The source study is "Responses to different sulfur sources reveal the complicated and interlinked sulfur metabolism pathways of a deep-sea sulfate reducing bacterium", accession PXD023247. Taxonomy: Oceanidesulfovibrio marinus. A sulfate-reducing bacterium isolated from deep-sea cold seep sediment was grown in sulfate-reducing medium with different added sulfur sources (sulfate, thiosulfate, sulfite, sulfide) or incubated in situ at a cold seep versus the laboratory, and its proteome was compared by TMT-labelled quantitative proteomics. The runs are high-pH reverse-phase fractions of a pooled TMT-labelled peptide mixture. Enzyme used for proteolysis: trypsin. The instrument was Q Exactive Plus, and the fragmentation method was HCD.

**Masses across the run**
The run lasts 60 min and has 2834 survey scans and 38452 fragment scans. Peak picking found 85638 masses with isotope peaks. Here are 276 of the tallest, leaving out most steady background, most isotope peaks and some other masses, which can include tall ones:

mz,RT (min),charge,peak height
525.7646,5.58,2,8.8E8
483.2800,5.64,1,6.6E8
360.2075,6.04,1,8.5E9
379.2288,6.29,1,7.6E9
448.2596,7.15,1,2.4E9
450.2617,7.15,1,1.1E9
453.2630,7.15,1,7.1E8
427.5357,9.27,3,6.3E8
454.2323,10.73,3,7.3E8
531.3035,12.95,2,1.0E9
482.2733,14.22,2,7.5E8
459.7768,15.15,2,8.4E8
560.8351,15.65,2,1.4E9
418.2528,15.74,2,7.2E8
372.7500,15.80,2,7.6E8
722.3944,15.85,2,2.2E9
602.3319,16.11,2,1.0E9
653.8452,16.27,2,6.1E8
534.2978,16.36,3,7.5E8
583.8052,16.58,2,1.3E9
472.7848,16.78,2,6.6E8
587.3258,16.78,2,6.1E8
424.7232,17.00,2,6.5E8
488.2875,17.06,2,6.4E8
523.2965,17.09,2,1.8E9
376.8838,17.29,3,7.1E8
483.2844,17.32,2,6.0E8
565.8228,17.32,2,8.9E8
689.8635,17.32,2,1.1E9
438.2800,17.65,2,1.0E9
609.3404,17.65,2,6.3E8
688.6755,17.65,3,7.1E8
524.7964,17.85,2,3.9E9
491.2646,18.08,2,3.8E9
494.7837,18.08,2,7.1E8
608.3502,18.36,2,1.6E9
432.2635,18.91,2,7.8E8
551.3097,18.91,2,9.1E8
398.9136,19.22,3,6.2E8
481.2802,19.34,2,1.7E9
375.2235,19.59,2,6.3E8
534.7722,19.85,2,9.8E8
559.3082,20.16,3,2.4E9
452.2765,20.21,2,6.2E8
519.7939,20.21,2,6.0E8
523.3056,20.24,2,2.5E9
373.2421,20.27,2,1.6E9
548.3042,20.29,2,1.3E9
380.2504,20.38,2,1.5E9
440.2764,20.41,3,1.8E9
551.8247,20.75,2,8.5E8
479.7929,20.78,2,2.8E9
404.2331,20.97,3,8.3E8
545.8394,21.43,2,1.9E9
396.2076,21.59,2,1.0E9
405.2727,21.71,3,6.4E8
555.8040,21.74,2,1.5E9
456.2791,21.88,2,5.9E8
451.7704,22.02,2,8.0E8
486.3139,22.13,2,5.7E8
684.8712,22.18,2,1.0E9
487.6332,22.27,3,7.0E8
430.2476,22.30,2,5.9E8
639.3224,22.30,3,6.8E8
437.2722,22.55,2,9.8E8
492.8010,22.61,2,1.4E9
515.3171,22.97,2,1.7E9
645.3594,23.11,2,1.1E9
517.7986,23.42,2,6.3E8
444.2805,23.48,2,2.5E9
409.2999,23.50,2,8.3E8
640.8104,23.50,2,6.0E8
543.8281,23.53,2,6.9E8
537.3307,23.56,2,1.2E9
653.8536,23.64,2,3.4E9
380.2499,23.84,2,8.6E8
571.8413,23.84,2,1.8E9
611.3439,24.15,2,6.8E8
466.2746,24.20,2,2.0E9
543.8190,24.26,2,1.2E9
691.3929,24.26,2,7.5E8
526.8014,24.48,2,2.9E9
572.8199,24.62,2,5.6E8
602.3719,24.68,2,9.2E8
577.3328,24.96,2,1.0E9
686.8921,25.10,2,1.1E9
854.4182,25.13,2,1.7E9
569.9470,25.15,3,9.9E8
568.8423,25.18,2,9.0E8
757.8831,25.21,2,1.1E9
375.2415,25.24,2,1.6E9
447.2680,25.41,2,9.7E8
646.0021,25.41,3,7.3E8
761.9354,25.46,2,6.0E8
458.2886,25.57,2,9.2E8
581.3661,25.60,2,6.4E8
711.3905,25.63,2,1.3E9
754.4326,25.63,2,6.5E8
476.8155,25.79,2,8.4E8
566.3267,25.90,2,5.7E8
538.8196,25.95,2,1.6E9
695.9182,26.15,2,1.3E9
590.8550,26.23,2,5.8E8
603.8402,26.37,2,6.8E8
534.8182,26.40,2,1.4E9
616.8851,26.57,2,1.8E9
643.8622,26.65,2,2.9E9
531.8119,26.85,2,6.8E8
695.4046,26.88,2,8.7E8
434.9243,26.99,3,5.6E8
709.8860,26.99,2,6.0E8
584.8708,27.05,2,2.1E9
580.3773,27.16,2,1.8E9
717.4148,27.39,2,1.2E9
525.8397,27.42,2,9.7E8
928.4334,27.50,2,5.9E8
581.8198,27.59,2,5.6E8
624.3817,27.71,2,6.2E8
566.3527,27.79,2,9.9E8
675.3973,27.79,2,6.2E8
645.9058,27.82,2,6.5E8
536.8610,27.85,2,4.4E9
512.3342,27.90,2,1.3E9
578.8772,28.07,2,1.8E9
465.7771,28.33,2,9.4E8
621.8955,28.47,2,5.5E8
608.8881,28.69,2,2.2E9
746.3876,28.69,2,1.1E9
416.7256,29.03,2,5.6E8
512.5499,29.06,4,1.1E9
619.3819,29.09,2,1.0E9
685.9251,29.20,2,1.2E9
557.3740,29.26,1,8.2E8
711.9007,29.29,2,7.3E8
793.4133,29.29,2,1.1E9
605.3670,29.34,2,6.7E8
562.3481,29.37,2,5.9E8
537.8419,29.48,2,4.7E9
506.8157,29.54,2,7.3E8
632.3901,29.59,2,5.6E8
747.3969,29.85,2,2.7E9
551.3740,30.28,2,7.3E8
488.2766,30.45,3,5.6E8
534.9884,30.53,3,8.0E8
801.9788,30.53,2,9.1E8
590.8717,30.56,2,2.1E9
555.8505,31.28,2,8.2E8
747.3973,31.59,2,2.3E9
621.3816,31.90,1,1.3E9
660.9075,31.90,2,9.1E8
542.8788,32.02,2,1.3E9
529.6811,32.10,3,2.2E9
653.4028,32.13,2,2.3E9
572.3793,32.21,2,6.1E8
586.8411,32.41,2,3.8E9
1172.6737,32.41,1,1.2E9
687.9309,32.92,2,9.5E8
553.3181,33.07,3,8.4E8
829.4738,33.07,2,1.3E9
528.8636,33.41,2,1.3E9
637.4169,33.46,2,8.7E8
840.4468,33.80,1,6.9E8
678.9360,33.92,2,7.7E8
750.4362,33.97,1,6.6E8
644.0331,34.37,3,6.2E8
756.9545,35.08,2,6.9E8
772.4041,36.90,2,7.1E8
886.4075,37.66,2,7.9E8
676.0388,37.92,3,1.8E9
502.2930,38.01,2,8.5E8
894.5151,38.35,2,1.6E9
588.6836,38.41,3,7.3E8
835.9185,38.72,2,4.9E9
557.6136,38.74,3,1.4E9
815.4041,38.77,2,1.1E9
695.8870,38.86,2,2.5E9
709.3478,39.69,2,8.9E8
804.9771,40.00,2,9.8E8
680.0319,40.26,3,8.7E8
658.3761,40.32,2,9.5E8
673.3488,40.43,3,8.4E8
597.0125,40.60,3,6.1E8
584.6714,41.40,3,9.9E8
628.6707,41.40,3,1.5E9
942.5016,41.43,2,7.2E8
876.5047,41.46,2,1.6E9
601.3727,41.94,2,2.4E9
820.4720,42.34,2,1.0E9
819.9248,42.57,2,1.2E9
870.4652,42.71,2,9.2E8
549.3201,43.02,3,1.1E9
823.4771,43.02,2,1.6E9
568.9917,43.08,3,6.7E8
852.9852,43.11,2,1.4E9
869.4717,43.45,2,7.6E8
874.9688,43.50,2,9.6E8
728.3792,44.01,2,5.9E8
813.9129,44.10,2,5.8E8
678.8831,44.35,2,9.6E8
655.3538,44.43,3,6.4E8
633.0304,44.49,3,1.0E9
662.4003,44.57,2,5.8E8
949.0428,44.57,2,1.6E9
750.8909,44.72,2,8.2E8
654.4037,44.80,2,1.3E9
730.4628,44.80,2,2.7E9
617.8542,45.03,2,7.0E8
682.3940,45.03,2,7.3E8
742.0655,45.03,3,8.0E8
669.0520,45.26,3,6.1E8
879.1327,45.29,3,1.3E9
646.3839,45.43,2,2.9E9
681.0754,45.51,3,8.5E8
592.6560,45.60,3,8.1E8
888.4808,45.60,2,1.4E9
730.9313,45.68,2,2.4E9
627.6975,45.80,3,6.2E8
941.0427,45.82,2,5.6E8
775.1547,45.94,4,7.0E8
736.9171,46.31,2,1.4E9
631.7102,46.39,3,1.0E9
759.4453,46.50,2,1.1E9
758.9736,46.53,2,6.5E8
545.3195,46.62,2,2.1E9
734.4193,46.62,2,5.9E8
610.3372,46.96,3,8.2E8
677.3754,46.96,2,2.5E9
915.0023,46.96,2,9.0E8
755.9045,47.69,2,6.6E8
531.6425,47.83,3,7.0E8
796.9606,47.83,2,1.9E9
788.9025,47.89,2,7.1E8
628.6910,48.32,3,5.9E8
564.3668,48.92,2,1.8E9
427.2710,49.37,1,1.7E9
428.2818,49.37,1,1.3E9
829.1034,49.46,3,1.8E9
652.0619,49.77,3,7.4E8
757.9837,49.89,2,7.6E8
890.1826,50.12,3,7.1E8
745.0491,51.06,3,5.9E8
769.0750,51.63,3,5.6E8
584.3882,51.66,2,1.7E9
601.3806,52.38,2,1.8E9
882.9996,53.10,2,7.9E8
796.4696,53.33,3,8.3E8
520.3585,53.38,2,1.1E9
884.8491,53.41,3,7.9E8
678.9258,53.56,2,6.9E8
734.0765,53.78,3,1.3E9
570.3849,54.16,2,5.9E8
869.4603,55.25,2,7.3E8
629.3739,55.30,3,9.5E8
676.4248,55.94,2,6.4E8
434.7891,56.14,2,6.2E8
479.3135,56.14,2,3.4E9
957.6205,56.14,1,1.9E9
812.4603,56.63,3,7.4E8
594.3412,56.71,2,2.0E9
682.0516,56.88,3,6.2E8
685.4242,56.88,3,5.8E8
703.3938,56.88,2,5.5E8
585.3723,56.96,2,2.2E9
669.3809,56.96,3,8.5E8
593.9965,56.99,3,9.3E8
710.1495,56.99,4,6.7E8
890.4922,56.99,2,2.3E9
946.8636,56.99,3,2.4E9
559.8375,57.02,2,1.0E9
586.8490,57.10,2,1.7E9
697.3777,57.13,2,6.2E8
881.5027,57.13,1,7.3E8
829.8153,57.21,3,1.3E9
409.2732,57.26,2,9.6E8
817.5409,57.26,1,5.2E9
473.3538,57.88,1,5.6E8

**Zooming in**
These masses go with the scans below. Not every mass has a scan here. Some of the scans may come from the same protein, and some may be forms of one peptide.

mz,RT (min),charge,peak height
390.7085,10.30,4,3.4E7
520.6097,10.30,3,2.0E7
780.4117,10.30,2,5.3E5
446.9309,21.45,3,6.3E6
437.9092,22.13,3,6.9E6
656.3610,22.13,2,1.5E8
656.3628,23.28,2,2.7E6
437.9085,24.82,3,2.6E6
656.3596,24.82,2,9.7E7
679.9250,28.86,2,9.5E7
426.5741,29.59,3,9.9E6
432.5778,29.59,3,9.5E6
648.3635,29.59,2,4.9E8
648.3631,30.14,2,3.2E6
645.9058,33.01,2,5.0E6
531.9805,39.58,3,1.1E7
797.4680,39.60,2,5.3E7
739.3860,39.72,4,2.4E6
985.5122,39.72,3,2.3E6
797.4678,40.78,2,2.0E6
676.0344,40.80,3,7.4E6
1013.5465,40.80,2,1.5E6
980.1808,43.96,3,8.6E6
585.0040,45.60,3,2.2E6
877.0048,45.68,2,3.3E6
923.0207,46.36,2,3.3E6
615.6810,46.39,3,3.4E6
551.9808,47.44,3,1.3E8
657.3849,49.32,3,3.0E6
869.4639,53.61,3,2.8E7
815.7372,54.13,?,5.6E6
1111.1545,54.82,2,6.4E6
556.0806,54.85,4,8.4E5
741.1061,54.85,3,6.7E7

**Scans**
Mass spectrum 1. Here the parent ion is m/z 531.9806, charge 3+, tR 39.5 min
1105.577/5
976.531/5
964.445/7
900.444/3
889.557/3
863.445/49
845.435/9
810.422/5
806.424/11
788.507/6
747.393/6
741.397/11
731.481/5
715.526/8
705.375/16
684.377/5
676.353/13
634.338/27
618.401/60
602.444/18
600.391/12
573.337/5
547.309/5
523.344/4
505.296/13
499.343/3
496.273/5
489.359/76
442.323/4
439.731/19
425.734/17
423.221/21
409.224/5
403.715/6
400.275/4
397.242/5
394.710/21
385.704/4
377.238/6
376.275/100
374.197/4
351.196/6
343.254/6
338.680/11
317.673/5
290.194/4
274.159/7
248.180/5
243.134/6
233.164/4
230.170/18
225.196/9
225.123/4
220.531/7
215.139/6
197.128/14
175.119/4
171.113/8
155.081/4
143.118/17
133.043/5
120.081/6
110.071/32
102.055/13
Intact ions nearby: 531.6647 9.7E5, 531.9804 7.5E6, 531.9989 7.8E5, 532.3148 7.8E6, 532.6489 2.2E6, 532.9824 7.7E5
Fragment annotation:
376.275 → y1
489.359 → y2
618.401 → y3
731.481 → y4
788.507 → y5
889.557 → y6
377.238 → b1
505.296 → b2
634.338 → b3
705.375 → b4
806.424 → b5
863.445 → b6
976.531 → b7
1105.577 → b8
600.391 → y3-H2O
845.435 → b6-H2O
143.118 → int GI-CO
171.113 → int GI
215.139 → int IE-CO
225.123 → int IE-H2O
243.134 → int IE
102.055 → Imm-E
120.081 → Imm-F
230.170 → tag ion
Top hit: (tmt)-FQEATGIELK(tmt), probability 99%

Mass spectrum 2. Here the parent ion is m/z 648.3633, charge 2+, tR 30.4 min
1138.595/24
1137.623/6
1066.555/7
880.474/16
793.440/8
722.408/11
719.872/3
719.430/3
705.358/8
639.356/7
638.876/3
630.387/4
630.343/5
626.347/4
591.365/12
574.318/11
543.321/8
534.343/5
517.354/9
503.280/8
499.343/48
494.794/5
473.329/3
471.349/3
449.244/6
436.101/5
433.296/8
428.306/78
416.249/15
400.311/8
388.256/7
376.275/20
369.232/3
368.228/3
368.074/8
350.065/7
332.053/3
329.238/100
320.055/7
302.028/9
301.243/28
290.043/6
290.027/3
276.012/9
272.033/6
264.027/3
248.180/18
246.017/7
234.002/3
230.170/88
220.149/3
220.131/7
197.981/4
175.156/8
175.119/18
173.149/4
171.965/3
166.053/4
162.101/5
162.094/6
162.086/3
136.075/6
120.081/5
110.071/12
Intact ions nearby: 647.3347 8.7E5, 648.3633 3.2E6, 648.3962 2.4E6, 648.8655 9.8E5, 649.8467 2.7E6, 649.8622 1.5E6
Fragment annotation:
376.275 → y1
433.296 → y2
534.343 → y3
591.365 → y4
722.408 → y5
793.440 → y6
880.474 → y7
416.249 → b1
503.280 → b2
574.318 → b3
705.358 → b4
388.256 → a1
639.356 → parent-H2O^2+
230.170 → tag ion
Top hit: (tmt)-WSAMGTGK(tmt), probability 99%

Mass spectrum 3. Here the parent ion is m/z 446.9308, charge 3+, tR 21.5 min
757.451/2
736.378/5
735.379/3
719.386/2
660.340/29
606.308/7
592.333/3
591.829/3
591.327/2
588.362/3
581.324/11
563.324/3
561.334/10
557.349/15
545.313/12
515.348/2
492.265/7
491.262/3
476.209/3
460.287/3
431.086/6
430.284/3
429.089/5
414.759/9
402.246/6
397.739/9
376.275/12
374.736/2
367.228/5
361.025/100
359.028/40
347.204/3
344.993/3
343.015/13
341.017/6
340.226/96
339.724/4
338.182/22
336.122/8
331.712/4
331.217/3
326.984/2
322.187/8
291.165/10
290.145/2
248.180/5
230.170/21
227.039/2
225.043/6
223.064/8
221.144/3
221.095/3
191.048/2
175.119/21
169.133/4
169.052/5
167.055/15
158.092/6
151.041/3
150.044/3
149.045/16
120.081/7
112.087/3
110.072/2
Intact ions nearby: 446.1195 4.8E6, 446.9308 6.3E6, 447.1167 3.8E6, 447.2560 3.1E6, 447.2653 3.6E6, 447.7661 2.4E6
Fragment annotation: nothing assigned
Top hit: unknown

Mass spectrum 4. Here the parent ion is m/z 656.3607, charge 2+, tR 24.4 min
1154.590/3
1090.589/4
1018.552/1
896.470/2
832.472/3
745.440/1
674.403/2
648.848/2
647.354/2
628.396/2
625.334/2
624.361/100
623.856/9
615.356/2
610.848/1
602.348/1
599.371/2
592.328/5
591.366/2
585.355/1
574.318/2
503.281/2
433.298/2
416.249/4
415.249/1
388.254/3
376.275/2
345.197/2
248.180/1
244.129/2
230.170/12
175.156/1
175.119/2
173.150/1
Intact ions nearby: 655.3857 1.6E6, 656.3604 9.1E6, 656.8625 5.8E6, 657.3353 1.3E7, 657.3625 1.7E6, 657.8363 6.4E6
Relative to scan 2, the neutral mass is about 15.99 Da heavier. Shared peaks include that scan's b1, b2, b3, y1, y2 and y4. Moved by the same mass: that scan's y7 to 896.470.
Fragment annotation:
376.275 → y1
433.298 → y2
591.366 → y4
896.470 → y7
416.249 → b1
503.281 → b2
574.318 → b3
674.403 → y5-CH4SO
745.440 → y6-CH4SO
832.472 → y7-CH4SO
388.254 → a1
624.361 → parent-CH4SO^2+
647.354 → parent-H2O^2+
230.170 → tag ion
Top hit: (tmt)-WSAM(ox)GTGK(tmt), probability 90%

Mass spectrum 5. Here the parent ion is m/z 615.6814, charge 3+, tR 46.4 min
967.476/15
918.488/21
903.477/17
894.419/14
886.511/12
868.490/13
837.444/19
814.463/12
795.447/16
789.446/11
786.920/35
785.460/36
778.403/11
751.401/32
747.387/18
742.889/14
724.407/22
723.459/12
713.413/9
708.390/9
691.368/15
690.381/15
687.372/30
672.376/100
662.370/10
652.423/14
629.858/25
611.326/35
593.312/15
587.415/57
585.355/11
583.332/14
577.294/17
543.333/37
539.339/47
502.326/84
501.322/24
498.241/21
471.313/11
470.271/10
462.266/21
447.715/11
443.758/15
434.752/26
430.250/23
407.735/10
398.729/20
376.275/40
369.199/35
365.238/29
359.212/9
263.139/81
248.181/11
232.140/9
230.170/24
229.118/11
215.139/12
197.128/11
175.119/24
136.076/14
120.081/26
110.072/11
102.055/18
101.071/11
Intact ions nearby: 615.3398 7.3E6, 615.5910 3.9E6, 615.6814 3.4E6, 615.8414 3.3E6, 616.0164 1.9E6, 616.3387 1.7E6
Fragment annotation:
175.119 → y1
462.266 → y4
577.294 → y5
690.381 → y6
789.446 → y7
918.488 → y8
471.313 → b2
585.355 → b3
713.413 → b4
814.463 → b5
101.071 → Imm-Q
102.055 → Imm-E
230.170 → tag ion
Top hit: (tmt)-QINQTIEVIDSISR, probability 99%

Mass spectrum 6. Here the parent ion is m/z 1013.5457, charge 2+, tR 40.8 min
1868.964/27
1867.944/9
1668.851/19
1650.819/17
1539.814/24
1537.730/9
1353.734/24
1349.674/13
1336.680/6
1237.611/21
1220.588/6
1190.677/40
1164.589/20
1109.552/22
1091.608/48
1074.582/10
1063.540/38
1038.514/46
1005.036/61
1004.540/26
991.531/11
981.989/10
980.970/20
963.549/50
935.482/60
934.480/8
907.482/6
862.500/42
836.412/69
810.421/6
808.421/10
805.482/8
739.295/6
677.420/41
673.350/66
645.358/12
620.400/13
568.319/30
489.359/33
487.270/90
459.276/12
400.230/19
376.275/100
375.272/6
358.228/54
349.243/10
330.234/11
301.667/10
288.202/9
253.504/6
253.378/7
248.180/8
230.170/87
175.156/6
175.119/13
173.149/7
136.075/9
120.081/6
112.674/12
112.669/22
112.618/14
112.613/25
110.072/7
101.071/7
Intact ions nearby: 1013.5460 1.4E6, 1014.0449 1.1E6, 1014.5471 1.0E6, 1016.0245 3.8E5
Fragment annotation:
376.275 → y1
489.359 → y2
620.400 → y3
677.420 → y4
805.482 → y5
862.500 → y6
963.549 → y7
1091.608 → y8
1190.677 → y9
1353.734 → y10
1539.814 → y11
1668.851 → y12
358.228 → b1
487.270 → b2
673.350 → b3
836.412 → b4
935.482 → b5
1063.540 → b6
1164.589 → b7
1349.674 → b9
1537.730 → b11
1650.819 → b12
1074.582 → y8-NH3
330.234 → a1
459.276 → a2
645.358 → a3
808.421 → a4
907.482 → a5
1004.540 → parent-H2O^2+
1005.036 → parent-NH3^2+
101.071 → Imm-Q
136.075 → Imm-Y
230.170 → tag ion
Top hit: (tmt)-QEWYVQTGQGMLK(tmt), probability 99%

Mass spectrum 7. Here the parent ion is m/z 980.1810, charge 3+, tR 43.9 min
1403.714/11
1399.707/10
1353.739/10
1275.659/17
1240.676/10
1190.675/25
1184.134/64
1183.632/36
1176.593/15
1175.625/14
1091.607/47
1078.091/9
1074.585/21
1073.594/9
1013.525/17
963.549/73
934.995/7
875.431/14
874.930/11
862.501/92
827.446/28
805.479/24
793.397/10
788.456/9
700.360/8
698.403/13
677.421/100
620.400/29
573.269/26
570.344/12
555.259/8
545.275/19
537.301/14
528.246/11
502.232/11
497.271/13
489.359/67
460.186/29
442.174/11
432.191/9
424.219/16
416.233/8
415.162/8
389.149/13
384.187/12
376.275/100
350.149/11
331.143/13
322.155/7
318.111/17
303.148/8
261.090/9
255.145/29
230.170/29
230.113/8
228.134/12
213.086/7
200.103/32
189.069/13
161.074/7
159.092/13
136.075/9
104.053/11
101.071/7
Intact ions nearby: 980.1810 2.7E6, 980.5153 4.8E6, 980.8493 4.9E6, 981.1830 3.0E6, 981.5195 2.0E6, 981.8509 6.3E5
Compared with scan 6, this peptide measures about 912.44 Da heavier. Shared peaks include that scan's y3, y4, y5, y6, y7, y8, y9 and y10. Shifted by that mass: that scan's b2 to 1399.707 (b11 here).
Fragment annotation:
376.275 → y1
489.359 → y2
620.400 → y3
677.421 → y4
805.479 → y5
862.501 → y6
963.549 → y7
1091.607 → y8
1190.675 → y9
1353.739 → y10
1183.632 → y16^2+
200.103 → b3
331.143 → b4
460.186 → b5
573.269 → b6
1399.707 → b11
700.360 → b11^2+
793.397 → b12^2+
874.930 → b13^2+
788.456 → y5-NH3
1073.594 → y8-H2O
1074.585 → y8-NH3
537.301 → y8-H2O^2+
442.174 → b5-H2O
555.259 → b6-H2O
303.148 → a4
432.191 → a5
545.275 → a6
161.074 → int GM-CO
189.069 → int GM
213.086 → int PD
228.134 → int VQ
230.113 → int QT
261.090 → int ME
318.111 → int GME
322.155 → int WY-CO
350.149 → int WY
389.149 → int AGME
570.344 → int PDK(tmt)
698.403 → int PDK(tmt)Q
827.446 → int PDK(tmt)QE
1013.525 → int PDK(tmt)QEW
101.071 → Imm-Q
104.053 → Imm-M
136.075 → Imm-Y
159.092 → Imm-W
230.170 → tag ion
875.431 → b13^2+ 13C
1184.134 → y16^2+ 13C
Top hit: AAGMELPDK(tmt)QEWYVQTGQGMLK(tmt), probability 99%

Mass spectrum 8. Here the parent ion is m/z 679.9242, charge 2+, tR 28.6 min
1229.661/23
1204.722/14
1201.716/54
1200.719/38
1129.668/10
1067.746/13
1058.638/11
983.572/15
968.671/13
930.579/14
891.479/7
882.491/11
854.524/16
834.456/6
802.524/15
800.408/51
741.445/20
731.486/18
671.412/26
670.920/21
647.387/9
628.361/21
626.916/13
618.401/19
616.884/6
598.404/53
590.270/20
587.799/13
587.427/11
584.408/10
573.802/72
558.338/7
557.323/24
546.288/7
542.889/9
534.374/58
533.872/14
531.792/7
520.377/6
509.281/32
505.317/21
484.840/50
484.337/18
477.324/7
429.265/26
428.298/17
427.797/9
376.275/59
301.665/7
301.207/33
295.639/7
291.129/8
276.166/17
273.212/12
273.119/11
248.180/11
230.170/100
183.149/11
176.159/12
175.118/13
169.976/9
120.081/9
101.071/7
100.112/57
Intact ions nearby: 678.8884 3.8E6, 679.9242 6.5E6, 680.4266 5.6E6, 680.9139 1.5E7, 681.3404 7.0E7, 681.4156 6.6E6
Fragment annotation:
376.275 → y1
505.317 → y2
618.401 → y3
731.486 → y4
802.524 → y5
930.579 → y6
1058.638 → y7
301.207 → b1
429.265 → b2
557.323 → b3
628.361 → b4
741.445 → b5
854.524 → b6
983.572 → b7
273.212 → a1
670.920 → parent-H2O^2+
671.412 → parent-NH3^2+
101.071 → Imm-Q
230.170 → tag ion
Top hit: (tmt)-AQQALLEK(tmt), probability 99%

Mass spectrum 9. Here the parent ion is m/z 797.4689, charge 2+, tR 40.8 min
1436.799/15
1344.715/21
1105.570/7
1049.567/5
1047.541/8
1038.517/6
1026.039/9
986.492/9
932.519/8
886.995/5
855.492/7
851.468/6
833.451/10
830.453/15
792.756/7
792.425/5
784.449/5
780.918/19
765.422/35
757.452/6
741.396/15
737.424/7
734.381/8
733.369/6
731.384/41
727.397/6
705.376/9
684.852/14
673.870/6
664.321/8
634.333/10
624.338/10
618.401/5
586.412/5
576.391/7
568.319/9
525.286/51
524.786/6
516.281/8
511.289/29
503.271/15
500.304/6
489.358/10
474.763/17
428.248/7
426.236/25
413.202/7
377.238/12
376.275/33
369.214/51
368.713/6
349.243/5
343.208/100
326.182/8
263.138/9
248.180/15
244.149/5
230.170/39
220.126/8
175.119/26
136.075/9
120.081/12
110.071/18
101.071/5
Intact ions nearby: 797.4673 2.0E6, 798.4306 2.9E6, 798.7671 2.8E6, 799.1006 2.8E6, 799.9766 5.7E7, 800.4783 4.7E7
The same neutral mass as scan 1, at another charge. Shared peaks include that scan's b1, b3, b4, b8, y1, y2 and y3.
Fragment annotation:
376.275 → y1
489.358 → y2
618.401 → y3
377.238 → b1
634.333 → b3
705.376 → b4
1105.570 → b8
349.243 → a1
101.071 → Imm-Q
120.081 → Imm-F
230.170 → tag ion
Top hit: (tmt)-FQEATGIELK(tmt), probability 90%

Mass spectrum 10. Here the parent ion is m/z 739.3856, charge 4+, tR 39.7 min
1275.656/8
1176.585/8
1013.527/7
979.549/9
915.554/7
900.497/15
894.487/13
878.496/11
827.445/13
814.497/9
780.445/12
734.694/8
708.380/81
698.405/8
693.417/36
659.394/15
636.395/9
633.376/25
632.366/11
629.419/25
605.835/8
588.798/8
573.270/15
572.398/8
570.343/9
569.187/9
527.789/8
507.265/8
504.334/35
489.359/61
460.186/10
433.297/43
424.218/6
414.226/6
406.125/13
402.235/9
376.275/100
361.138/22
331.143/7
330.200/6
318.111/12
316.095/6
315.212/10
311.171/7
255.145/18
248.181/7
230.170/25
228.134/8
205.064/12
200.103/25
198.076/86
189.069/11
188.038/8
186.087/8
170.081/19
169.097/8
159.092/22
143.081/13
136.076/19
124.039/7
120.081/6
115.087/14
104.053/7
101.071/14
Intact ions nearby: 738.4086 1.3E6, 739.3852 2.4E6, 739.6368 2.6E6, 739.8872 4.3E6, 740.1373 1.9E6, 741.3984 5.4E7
Relative to scan 7, this peptide measures about 15.99 Da heavier. Shared peaks include scan 7's b3, b4, b5, b6, y1 and y2. Moved by the same mass: scan 7's y3 to 636.395, y4 to 693.417, y6 to 878.496, y7 to 979.549.
Fragment annotation:
376.275 → y1
489.359 → y2
636.395 → y3
693.417 → y4
878.496 → y6
979.549 → y7
143.081 → b2
200.103 → b3
331.143 → b4
460.186 → b5
573.270 → b6
572.398 → y3-CH4SO
629.419 → y4-CH4SO
814.497 → y6-CH4SO
115.087 → a2
318.111 → int GME
570.343 → int PDK(tmt)
698.405 → int PDK(tmt)Q
827.445 → int PDK(tmt)QE
1013.527 → int PDK(tmt)QEW
101.071 → Imm-Q
104.053 → Imm-M
136.076 → Imm-Y
159.092 → Imm-W
230.170 → tag ion
Top hit: AAGMELPDK(tmt)QEWYVQTGQGM(ox)LK(tmt), probability 99%

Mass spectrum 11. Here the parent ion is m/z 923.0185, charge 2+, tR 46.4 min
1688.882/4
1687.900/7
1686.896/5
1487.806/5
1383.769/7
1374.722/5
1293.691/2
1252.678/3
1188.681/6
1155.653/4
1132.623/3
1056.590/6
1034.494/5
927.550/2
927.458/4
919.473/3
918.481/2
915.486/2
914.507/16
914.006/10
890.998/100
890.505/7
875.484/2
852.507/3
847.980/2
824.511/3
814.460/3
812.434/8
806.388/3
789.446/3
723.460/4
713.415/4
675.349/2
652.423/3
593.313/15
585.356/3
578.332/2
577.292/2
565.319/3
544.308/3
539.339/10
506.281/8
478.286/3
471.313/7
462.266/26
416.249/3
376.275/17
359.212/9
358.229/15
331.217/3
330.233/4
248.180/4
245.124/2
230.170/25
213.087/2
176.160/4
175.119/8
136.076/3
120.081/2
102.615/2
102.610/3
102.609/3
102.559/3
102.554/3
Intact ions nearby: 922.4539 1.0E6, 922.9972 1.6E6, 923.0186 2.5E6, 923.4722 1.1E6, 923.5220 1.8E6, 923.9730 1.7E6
Same neutral mass as scan 5, in a different charge state and at about the same time. The peaks in common include scan 5's b3, b4, b5, y1, y4, y5, y7 and y8.
Fragment annotation:
175.119 → y1
462.266 → y4
577.292 → y5
789.446 → y7
918.481 → y8
1132.623 → y10
1374.722 → y12
1487.806 → y13
358.229 → b1
471.313 → b2
585.356 → b3
713.415 → b4
814.460 → b5
927.550 → b6
1056.590 → b7
1155.653 → b8
1383.769 → b10
245.124 → y2-NH3
330.233 → a1
914.006 → parent-H2O^2+
914.507 → parent-NH3^2+
230.170 → tag ion
Top hit: (tmt)-QINQTIEVIDSISR, probability 99%
Likely co-fragmented peptide: (tmt)-EFSPGM(ox)VEAIYK(tmt) [z=2] - y1 376.275, b2 506.281, y2 539.339, b3 593.313, y3 652.423, y4 723.460, y5 852.507, y9 1252.678

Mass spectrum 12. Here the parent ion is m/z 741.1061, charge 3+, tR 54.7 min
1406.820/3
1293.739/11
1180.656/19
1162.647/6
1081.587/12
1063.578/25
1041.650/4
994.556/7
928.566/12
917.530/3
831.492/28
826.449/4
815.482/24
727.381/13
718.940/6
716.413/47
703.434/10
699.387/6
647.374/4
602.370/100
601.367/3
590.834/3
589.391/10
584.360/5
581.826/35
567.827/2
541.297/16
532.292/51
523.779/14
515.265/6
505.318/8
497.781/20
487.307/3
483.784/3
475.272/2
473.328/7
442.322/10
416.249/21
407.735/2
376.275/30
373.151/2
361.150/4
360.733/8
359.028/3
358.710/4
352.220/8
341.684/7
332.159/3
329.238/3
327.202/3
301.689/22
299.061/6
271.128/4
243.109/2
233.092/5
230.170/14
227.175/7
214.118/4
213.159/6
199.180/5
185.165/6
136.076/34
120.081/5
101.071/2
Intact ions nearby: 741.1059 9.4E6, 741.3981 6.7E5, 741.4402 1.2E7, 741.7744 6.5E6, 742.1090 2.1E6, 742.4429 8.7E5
Fragment annotation:
376.275 → y1
505.318 → y2
602.370 → y3
301.689 → y3^2+
716.413 → y4
358.710 → y4^2+
815.482 → y5
928.566 → y6
1041.650 → y7
329.238 → b1
442.322 → b2
589.391 → b3
703.434 → b4
831.492 → b5
994.556 → b6
1081.587 → b7
1180.656 → b8
1293.739 → b9
1406.820 → b10
487.307 → y2-H2O
584.360 → y3-H2O
699.387 → y4-NH3
1063.578 → b7-H2O
1162.647 → b8-H2O
185.165 → int VI-CO
199.180 → int II-CO
213.159 → int VI
214.118 → int VN
227.175 → int II
243.109 → int NQ
327.202 → int IVN
101.071 → Imm-Q
120.081 → Imm-F
136.076 → Imm-Y
230.170 → tag ion
Top hit: (tmt)-VLFNQYSVIIVNPEK(tmt), probability 99%

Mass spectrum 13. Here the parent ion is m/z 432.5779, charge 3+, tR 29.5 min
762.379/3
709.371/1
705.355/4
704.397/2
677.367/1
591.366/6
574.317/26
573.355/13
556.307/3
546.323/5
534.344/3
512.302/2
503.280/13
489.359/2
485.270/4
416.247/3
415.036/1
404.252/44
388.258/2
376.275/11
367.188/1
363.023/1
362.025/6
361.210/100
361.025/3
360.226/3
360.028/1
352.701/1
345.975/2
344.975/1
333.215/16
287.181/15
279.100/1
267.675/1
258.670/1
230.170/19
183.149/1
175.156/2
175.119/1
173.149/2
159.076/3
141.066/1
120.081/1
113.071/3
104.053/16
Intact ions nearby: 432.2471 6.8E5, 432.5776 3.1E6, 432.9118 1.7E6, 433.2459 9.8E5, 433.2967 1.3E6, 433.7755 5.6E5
The same neutral mass as scan 2, in a different charge state. Recurring here: that scan's b1, b2, b3, b4, y1, y3 and y4.
Fragment annotation:
376.275 → y1
534.344 → y3
267.675 → y3^2+
591.366 → y4
416.247 → b1
503.280 → b2
574.317 → b3
705.355 → b4
762.379 → b5
258.670 → y3-H2O^2+
573.355 → y4-H2O
287.181 → y4-H2O^2+
704.397 → y5-H2O
352.701 → y5-H2O^2+
485.270 → b2-H2O
556.307 → b3-H2O
388.258 → a1
546.323 → a3
677.367 → a4
104.053 → Imm-M
230.170 → tag ion
Top hit: (tmt)-WSAMGTGK(tmt), probability 99%

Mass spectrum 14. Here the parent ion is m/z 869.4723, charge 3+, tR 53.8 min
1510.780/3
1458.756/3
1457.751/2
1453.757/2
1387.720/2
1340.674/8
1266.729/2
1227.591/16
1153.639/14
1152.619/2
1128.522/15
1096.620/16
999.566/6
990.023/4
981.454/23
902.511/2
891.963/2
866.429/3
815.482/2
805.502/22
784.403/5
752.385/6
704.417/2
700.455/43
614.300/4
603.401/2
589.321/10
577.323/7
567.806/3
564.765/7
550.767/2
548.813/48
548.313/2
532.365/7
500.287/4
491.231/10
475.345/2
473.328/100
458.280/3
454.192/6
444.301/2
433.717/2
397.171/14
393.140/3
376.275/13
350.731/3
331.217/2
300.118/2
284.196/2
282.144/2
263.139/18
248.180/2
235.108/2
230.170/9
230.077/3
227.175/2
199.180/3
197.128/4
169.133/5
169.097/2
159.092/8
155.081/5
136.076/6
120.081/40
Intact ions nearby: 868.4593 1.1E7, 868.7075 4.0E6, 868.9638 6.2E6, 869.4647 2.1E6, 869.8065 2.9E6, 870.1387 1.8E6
Fragment annotation:
376.275 → y1
475.345 → y2
532.365 → y3
603.401 → y4
700.455 → y5
350.731 → y5^2+
815.482 → y6
902.511 → y7
999.566 → y8
500.287 → y8^2+
1096.620 → y9
548.813 → y9^2+
1153.639 → y10
577.323 → y10^2+
1266.729 → y11
458.280 → b2
589.321 → b3
752.385 → b4
866.429 → b5
981.454 → b6
1128.522 → b7
1227.591 → b8
1340.674 → b9
1453.757 → b10
1510.780 → b11
331.217 → a1
155.081 → int GP
169.097 → int PA
199.180 → int II-CO
227.175 → int II
230.077 → int ND
282.144 → int PPS
284.196 → int IIG
300.118 → int PSD
393.140 → int YND
397.171 → int PPSD
120.081 → Imm-F
136.076 → Imm-Y
230.170 → tag ion
Top hit: (tmt)-EVMYNDFVIIGPPSDPAGVK(tmt), probability 99%

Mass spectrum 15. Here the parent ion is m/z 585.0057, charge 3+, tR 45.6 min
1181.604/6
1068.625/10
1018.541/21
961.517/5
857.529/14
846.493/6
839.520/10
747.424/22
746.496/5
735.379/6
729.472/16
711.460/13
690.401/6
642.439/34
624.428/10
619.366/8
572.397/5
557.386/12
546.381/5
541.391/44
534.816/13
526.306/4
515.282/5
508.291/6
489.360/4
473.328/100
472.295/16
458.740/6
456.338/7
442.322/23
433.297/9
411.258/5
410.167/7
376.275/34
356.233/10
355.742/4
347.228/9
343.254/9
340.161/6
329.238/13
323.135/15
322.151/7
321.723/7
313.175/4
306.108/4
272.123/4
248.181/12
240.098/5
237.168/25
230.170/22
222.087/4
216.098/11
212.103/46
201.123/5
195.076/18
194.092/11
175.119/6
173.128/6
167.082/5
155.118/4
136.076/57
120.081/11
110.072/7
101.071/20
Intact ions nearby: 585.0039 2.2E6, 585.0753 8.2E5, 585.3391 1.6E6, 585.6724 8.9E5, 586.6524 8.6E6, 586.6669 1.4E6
Fragment annotation:
376.275 → y1
473.328 → y2
237.168 → y2^2+
572.397 → y3
619.366 → b3
690.401 → b4
747.424 → b5
846.493 → b6
961.517 → b7
1018.541 → b8
1181.604 → b9
272.123 → int GVD
120.081 → Imm-F
136.076 → Imm-Y
230.170 → tag ion
Top hit: (tmt)-FLEAGVDGYVPK(tmt), probability 99%

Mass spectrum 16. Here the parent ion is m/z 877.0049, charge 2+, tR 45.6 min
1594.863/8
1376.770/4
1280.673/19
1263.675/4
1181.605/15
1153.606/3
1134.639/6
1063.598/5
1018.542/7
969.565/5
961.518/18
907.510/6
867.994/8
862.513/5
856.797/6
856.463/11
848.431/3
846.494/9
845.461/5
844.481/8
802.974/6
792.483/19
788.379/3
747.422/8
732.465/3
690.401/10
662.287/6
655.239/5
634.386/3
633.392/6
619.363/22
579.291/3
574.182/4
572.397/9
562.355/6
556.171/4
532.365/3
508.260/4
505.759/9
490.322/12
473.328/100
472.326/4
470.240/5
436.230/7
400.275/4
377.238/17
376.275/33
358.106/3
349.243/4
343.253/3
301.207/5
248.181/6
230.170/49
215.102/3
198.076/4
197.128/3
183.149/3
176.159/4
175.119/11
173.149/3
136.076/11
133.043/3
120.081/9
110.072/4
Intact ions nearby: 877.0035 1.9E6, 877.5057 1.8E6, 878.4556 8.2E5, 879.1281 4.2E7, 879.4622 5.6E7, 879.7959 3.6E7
The same neutral mass as scan 15, in a different charge state and at about the same time. Recurring here: that scan's b5, b6, b7, b8, b9, y1, y2 and y3.
Fragment annotation:
376.275 → y1
473.328 → y2
572.397 → y3
792.483 → y5
907.510 → y6
1063.598 → y8
1134.639 → y9
1263.675 → y10
1376.770 → y11
377.238 → b1
490.322 → b2
619.363 → b3
690.401 → b4
747.422 → b5
846.494 → b6
961.518 → b7
1018.542 → b8
1181.605 → b9
1280.673 → b10
349.243 → a1
1153.606 → a9
867.994 → parent-H2O^2+
197.128 → int VP
215.102 → int VD
120.081 → Imm-F
136.076 → Imm-Y
230.170 → tag ion
Top hit: (tmt)-FLEAGVDGYVPK(tmt), probability 99%

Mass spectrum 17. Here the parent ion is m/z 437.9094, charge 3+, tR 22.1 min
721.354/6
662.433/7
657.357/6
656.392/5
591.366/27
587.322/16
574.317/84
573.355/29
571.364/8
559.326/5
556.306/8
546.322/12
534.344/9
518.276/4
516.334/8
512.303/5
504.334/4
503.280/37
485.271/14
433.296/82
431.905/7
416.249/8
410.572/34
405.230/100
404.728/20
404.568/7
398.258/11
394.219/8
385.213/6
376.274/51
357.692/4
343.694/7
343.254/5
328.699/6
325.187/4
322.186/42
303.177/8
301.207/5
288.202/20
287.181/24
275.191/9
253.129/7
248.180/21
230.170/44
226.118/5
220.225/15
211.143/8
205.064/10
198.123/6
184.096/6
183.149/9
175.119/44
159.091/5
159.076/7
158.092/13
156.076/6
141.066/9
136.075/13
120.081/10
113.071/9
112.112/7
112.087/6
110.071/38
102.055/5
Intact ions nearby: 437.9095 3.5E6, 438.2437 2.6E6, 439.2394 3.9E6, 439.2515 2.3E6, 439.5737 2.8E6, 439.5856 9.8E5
Same neutral mass as scan 4, in a different charge state, but 2 min earlier. The peaks in common include scan 4's b1, b2, b3, y1, y2 and y4.
Fragment annotation:
376.274 → y1
433.296 → y2
534.344 → y3
591.366 → y4
416.249 → b1
503.280 → b2
574.317 → b3
721.354 → b4
516.334 → y3-H2O
573.355 → y4-H2O
287.181 → y4-H2O^2+
485.271 → b2-H2O
556.306 → b3-H2O
657.357 → b4-CH4SO
546.322 → a3
431.905 → parent-H2O^3+
141.066 → int SA-H2O
159.076 → int SA
205.064 → int M(ox)G
159.091 → Imm-W
230.170 → tag ion
Top hit: (tmt)-WSAM(ox)GTGK(tmt), probability 99%

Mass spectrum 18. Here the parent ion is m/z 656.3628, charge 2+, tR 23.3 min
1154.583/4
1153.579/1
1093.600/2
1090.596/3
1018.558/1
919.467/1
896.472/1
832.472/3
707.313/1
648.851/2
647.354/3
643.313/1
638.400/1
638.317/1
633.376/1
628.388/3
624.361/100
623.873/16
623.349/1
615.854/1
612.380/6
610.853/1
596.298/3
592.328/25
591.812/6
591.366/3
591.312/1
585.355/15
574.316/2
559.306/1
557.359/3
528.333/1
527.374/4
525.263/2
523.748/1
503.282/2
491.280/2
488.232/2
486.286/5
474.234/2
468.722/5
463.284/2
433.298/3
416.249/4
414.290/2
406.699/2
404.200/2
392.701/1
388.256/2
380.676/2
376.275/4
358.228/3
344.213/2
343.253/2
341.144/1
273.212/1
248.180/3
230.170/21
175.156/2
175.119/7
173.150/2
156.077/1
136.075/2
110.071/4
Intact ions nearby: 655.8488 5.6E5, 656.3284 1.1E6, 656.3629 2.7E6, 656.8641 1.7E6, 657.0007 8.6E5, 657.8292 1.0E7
The same precursor as scan 4. Shared peaks include scan 4's b1, b2, b3, y1, y2, y4 and y7.
Fragment annotation:
376.275 → y1
433.298 → y2
591.366 → y4
896.472 → y7
416.249 → b1
503.282 → b2
574.316 → b3
832.472 → y7-CH4SO
388.256 → a1
624.361 → parent-CH4SO^2+
647.354 → parent-H2O^2+
230.170 → tag ion
Top hit: (tmt)-WSAM(ox)GTGK(tmt), probability 90%

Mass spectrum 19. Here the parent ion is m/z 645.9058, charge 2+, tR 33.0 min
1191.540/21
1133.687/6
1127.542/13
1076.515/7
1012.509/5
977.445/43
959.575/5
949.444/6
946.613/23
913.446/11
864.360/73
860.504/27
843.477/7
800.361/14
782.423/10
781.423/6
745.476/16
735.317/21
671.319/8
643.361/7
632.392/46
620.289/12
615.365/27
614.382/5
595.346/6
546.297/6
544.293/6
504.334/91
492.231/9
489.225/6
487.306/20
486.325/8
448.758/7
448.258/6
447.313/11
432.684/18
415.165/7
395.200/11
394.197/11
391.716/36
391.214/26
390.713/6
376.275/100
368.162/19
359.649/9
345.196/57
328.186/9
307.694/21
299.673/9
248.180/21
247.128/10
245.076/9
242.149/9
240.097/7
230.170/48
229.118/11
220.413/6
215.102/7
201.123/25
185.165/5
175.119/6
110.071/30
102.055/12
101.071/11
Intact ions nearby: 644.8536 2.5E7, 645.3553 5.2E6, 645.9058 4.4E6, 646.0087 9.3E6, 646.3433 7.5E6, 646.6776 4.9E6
Fragment annotation:
376.275 → y1
447.313 → y2
946.613 → y7
345.196 → b1
745.476 → y5-NH3
230.170 → tag ion
Top hit: (tmt)-DALTTIAK(tmt), probability 90%
Likely co-fragmented peptide: (tmt)-DM(ox)QDELVDLQQK(tmt) [z=3] - b2 492.231, y2 504.334, b3 620.289, y3 632.392, b4 735.317, y5 860.504, b5 864.360, y6 959.575, b6 977.445, b7 1076.515, b8 1191.540

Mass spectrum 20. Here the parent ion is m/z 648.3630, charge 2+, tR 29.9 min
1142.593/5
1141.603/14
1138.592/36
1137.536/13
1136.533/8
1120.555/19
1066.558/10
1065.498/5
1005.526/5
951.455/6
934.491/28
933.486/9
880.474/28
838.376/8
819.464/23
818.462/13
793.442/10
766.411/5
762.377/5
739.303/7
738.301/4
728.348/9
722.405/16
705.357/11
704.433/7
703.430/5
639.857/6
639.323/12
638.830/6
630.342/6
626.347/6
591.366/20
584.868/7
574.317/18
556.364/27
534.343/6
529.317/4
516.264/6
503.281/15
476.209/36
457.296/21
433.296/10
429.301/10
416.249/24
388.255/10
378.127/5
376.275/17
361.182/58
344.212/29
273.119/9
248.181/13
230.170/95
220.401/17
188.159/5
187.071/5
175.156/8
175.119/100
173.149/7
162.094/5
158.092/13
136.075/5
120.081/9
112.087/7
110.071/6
The same neutral mass as scan 13, at another charge and at about the same time. Shared peaks include scan 13's b1, b2, b3, b4, b5, y1, y3 and y4.
Fragment annotation:
376.275 → y1
433.296 → y2
534.343 → y3
591.366 → y4
722.405 → y5
793.442 → y6
880.474 → y7
416.249 → b1
503.281 → b2
574.317 → b3
705.357 → b4
762.377 → b5
388.255 → a1
230.170 → tag ion
Top hit: (tmt)-WSAMGTGK(tmt), probability 99%

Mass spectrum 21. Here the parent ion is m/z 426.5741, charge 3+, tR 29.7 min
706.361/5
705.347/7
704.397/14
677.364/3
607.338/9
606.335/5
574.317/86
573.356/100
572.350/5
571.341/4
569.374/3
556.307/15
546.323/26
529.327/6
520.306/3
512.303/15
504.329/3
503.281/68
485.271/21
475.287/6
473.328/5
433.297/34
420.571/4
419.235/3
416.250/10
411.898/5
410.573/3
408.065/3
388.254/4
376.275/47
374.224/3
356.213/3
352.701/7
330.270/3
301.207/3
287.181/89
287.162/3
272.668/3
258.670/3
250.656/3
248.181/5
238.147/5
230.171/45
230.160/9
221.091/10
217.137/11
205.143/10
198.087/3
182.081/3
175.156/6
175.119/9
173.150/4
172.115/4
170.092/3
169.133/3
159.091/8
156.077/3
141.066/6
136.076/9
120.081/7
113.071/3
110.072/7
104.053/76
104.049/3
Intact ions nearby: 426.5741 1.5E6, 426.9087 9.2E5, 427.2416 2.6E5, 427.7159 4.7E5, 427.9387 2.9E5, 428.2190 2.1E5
Compared with scan 20, the neutral mass is about 18.01 Da lighter. Recurring here: scan 20's b1, b2, b3, y1 and y2. Shifted by that mass: that scan's y4 to 573.356, y5 to 704.397.
Fragment annotation:
376.275 → y1
433.297 → y2
258.670 → y3^2+
573.356 → y4
287.181 → y4^2+
704.397 → y5
352.701 → y5^2+
416.250 → b1
503.281 → b2
574.317 → b3
485.271 → b2-H2O
556.307 → b3-H2O
388.254 → a1
475.287 → a2
546.323 → a3
420.571 → parent-H2O^3+
113.071 → int GT(-h2o)-CO
141.066 → int GT(-h2o)
198.087 → int GT(-h2o)G
104.053 → Imm-M
159.091 → Imm-W
230.171 → tag ion
Top hit: (tmt)-WSAMGT(-h2o)GK(tmt), probability 90%

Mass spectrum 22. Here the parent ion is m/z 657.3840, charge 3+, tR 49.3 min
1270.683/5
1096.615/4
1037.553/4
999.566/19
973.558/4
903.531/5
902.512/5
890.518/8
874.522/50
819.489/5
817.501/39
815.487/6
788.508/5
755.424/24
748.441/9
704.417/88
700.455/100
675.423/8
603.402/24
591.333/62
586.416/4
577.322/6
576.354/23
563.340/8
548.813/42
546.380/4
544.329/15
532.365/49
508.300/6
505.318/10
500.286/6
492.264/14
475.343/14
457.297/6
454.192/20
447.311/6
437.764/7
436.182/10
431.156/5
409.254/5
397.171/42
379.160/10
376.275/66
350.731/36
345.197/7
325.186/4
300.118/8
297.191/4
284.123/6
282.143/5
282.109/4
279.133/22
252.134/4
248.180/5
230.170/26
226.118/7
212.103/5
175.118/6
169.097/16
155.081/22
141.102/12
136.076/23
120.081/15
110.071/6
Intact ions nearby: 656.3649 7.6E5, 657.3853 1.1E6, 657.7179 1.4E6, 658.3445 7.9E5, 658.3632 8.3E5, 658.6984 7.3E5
Relative to scan 14, the neutral mass is about 636.26 Da lighter. Recurring here: that scan's y5^2+, y6, y7, y8, y8^2+, y9, y9^2+ and y10^2+. Shifted by that mass: that scan's b6 to 345.197 (b1 here), b7 to 492.264 (b2 here), b8 to 591.333 (b3 here), b9 to 704.417 (b4 here), b10 to 817.501 (b5 here).
Fragment annotation:
376.275 → y1
475.343 → y2
532.365 → y3
603.402 → y4
700.455 → y5
350.731 → y5^2+
815.487 → y6
902.512 → y7
999.566 → y8
500.286 → y8^2+
1096.615 → y9
548.813 → y9^2+
577.322 → y10^2+
345.197 → b1
492.264 → b2
591.333 → b3
704.417 → b4
817.501 → b5
874.522 → b6
1270.683 → b10
563.340 → a3
141.102 → int PA-CO
155.081 → int GP
169.097 → int PA
226.118 → int PAG
252.134 → int GPP
282.109 → int PSD-H2O
282.143 → int PPS
284.123 → int DPA
300.118 → int PSD
325.186 → int PAGV
397.171 → int PPSD
120.081 → Imm-F
230.170 → tag ion
Top hit: (tmt)-DFVIIGPPSDPAGVK(tmt), probability 99%

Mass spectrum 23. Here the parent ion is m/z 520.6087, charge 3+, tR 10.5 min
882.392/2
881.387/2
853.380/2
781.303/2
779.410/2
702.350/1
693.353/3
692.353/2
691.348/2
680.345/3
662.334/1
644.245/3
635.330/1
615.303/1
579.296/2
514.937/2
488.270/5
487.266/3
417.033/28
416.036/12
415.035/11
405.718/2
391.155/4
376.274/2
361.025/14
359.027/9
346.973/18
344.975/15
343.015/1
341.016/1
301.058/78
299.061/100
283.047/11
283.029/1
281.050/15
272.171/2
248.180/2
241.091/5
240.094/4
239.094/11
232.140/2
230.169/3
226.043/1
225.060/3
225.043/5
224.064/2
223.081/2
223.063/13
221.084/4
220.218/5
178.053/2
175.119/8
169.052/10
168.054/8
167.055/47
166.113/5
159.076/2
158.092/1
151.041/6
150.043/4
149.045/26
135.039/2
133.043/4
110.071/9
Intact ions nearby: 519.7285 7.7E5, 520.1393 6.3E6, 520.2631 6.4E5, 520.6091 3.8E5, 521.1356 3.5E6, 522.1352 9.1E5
Fragment annotation:
175.119 → y1
166.113 → y2^2+
405.718 → y7^2+
615.303 → b9^2+
693.353 → b10^2+
158.092 → y1-NH3
514.937 → parent-NH3^3+
110.071 → Imm-H
230.169 → tag ion
Top hit: (tmt)-YVEEGHGIDRR, probability 90%

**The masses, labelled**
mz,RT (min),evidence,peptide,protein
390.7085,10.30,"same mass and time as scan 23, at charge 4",(tmt)-YVEEGHGIDRR,Tungsten ABC transporter substrate-binding protein (A0A6P1ZKL6)
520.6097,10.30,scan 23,(tmt)-YVEEGHGIDRR,Tungsten ABC transporter substrate-binding protein (A0A6P1ZKL6)
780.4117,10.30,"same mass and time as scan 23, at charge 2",(tmt)-YVEEGHGIDRR,Tungsten ABC transporter substrate-binding protein (A0A6P1ZKL6)
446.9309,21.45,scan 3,not assigned,-
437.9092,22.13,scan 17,(tmt)-WSAM(ox)GTGK(tmt),Tungsten ABC transporter substrate-binding protein (A0A6P1ZKL6)
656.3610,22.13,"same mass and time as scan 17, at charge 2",(tmt)-WSAM(ox)GTGK(tmt),Tungsten ABC transporter substrate-binding protein (A0A6P1ZKL6)
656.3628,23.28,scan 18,(tmt)-WSAM(ox)GTGK(tmt),Tungsten ABC transporter substrate-binding protein (A0A6P1ZKL6)
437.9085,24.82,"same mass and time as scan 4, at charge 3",(tmt)-WSAM(ox)GTGK(tmt),Tungsten ABC transporter substrate-binding protein (A0A6P1ZKL6)
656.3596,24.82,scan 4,(tmt)-WSAM(ox)GTGK(tmt),Tungsten ABC transporter substrate-binding protein (A0A6P1ZKL6)
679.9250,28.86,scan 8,(tmt)-AQQALLEK(tmt),histidine kinase (A0ABX6NK05)
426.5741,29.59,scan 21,(tmt)-WSAMGT(-h2o)GK(tmt),Tungsten ABC transporter substrate-binding protein (A0A6P1ZKL6)
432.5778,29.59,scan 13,(tmt)-WSAMGTGK(tmt),Tungsten ABC transporter substrate-binding protein (A0A6P1ZKL6)
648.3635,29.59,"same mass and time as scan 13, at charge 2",(tmt)-WSAMGTGK(tmt),Tungsten ABC transporter substrate-binding protein (A0A6P1ZKL6)
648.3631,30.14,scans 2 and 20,(tmt)-WSAMGTGK(tmt),Tungsten ABC transporter substrate-binding protein (A0A6P1ZKL6)
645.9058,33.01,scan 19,(tmt)-DALTTIAK(tmt),Tungsten ABC transporter substrate-binding protein (A0A6P1ZKL6)
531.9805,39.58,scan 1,(tmt)-FQEATGIELK(tmt),Tungsten ABC transporter substrate-binding protein (A0A6P1ZKL6)
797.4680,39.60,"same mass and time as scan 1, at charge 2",(tmt)-FQEATGIELK(tmt),Tungsten ABC transporter substrate-binding protein (A0A6P1ZKL6)
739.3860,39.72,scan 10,AAGMELPDK(tmt)QEWYVQTGQGM(ox)LK(tmt),Tungsten ABC transporter substrate-binding protein (A0A6P1ZKL6)
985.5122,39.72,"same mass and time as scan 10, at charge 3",AAGMELPDK(tmt)QEWYVQTGQGM(ox)LK(tmt),Tungsten ABC transporter substrate-binding protein (A0A6P1ZKL6)
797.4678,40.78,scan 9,(tmt)-FQEATGIELK(tmt),Tungsten ABC transporter substrate-binding protein (A0A6P1ZKL6)
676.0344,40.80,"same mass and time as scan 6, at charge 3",(tmt)-QEWYVQTGQGMLK(tmt),Tungsten ABC transporter substrate-binding protein (A0A6P1ZKL6)
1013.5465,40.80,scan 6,(tmt)-QEWYVQTGQGMLK(tmt),Tungsten ABC transporter substrate-binding protein (A0A6P1ZKL6)
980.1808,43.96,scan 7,AAGMELPDK(tmt)QEWYVQTGQGMLK(tmt),Tungsten ABC transporter substrate-binding protein (A0A6P1ZKL6)
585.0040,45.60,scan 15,(tmt)-FLEAGVDGYVPK(tmt),histidine kinase (A0ABX6NK05)
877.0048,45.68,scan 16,(tmt)-FLEAGVDGYVPK(tmt),histidine kinase (A0ABX6NK05)
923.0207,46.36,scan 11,(tmt)-QINQTIEVIDSISR,histidine kinase (A0ABX6NK05)
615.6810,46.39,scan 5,(tmt)-QINQTIEVIDSISR,histidine kinase (A0ABX6NK05)
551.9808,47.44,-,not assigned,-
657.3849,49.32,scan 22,(tmt)-DFVIIGPPSDPAGVK(tmt),Tungsten ABC transporter substrate-binding protein (A0A6P1ZKL6)
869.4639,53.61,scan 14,(tmt)-EVMYNDFVIIGPPSDPAGVK(tmt),Tungsten ABC transporter substrate-binding protein (A0A6P1ZKL6)
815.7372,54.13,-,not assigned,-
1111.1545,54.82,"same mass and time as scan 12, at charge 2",(tmt)-VLFNQYSVIIVNPEK(tmt),Tungsten ABC transporter substrate-binding protein (A0A6P1ZKL6)
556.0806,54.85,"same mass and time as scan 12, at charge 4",(tmt)-VLFNQYSVIIVNPEK(tmt),Tungsten ABC transporter substrate-binding protein (A0A6P1ZKL6)
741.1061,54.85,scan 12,(tmt)-VLFNQYSVIIVNPEK(tmt),Tungsten ABC transporter substrate-binding protein (A0A6P1ZKL6)

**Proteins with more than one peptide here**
- Scans 1, 2, 4, 6, 7, 9, 10, 12, 13, 14, 17, 18, 19, 20, 21, 22 and 23: 9 peptides of Tungsten ABC transporter substrate-binding protein (DQK91_04890, A0A6P1ZKL6). These scans cover residues 49-66, 90-120, 126-133, 157-178 and 219-233 of its 274 residues.
- Scans 5, 8, 11, 15 and 16: 3 peptides of histidine kinase (E8L03_19595, A0ABX6NK05). These scans cover residues 61-74, 818-825 and 898-909 of its 930 residues.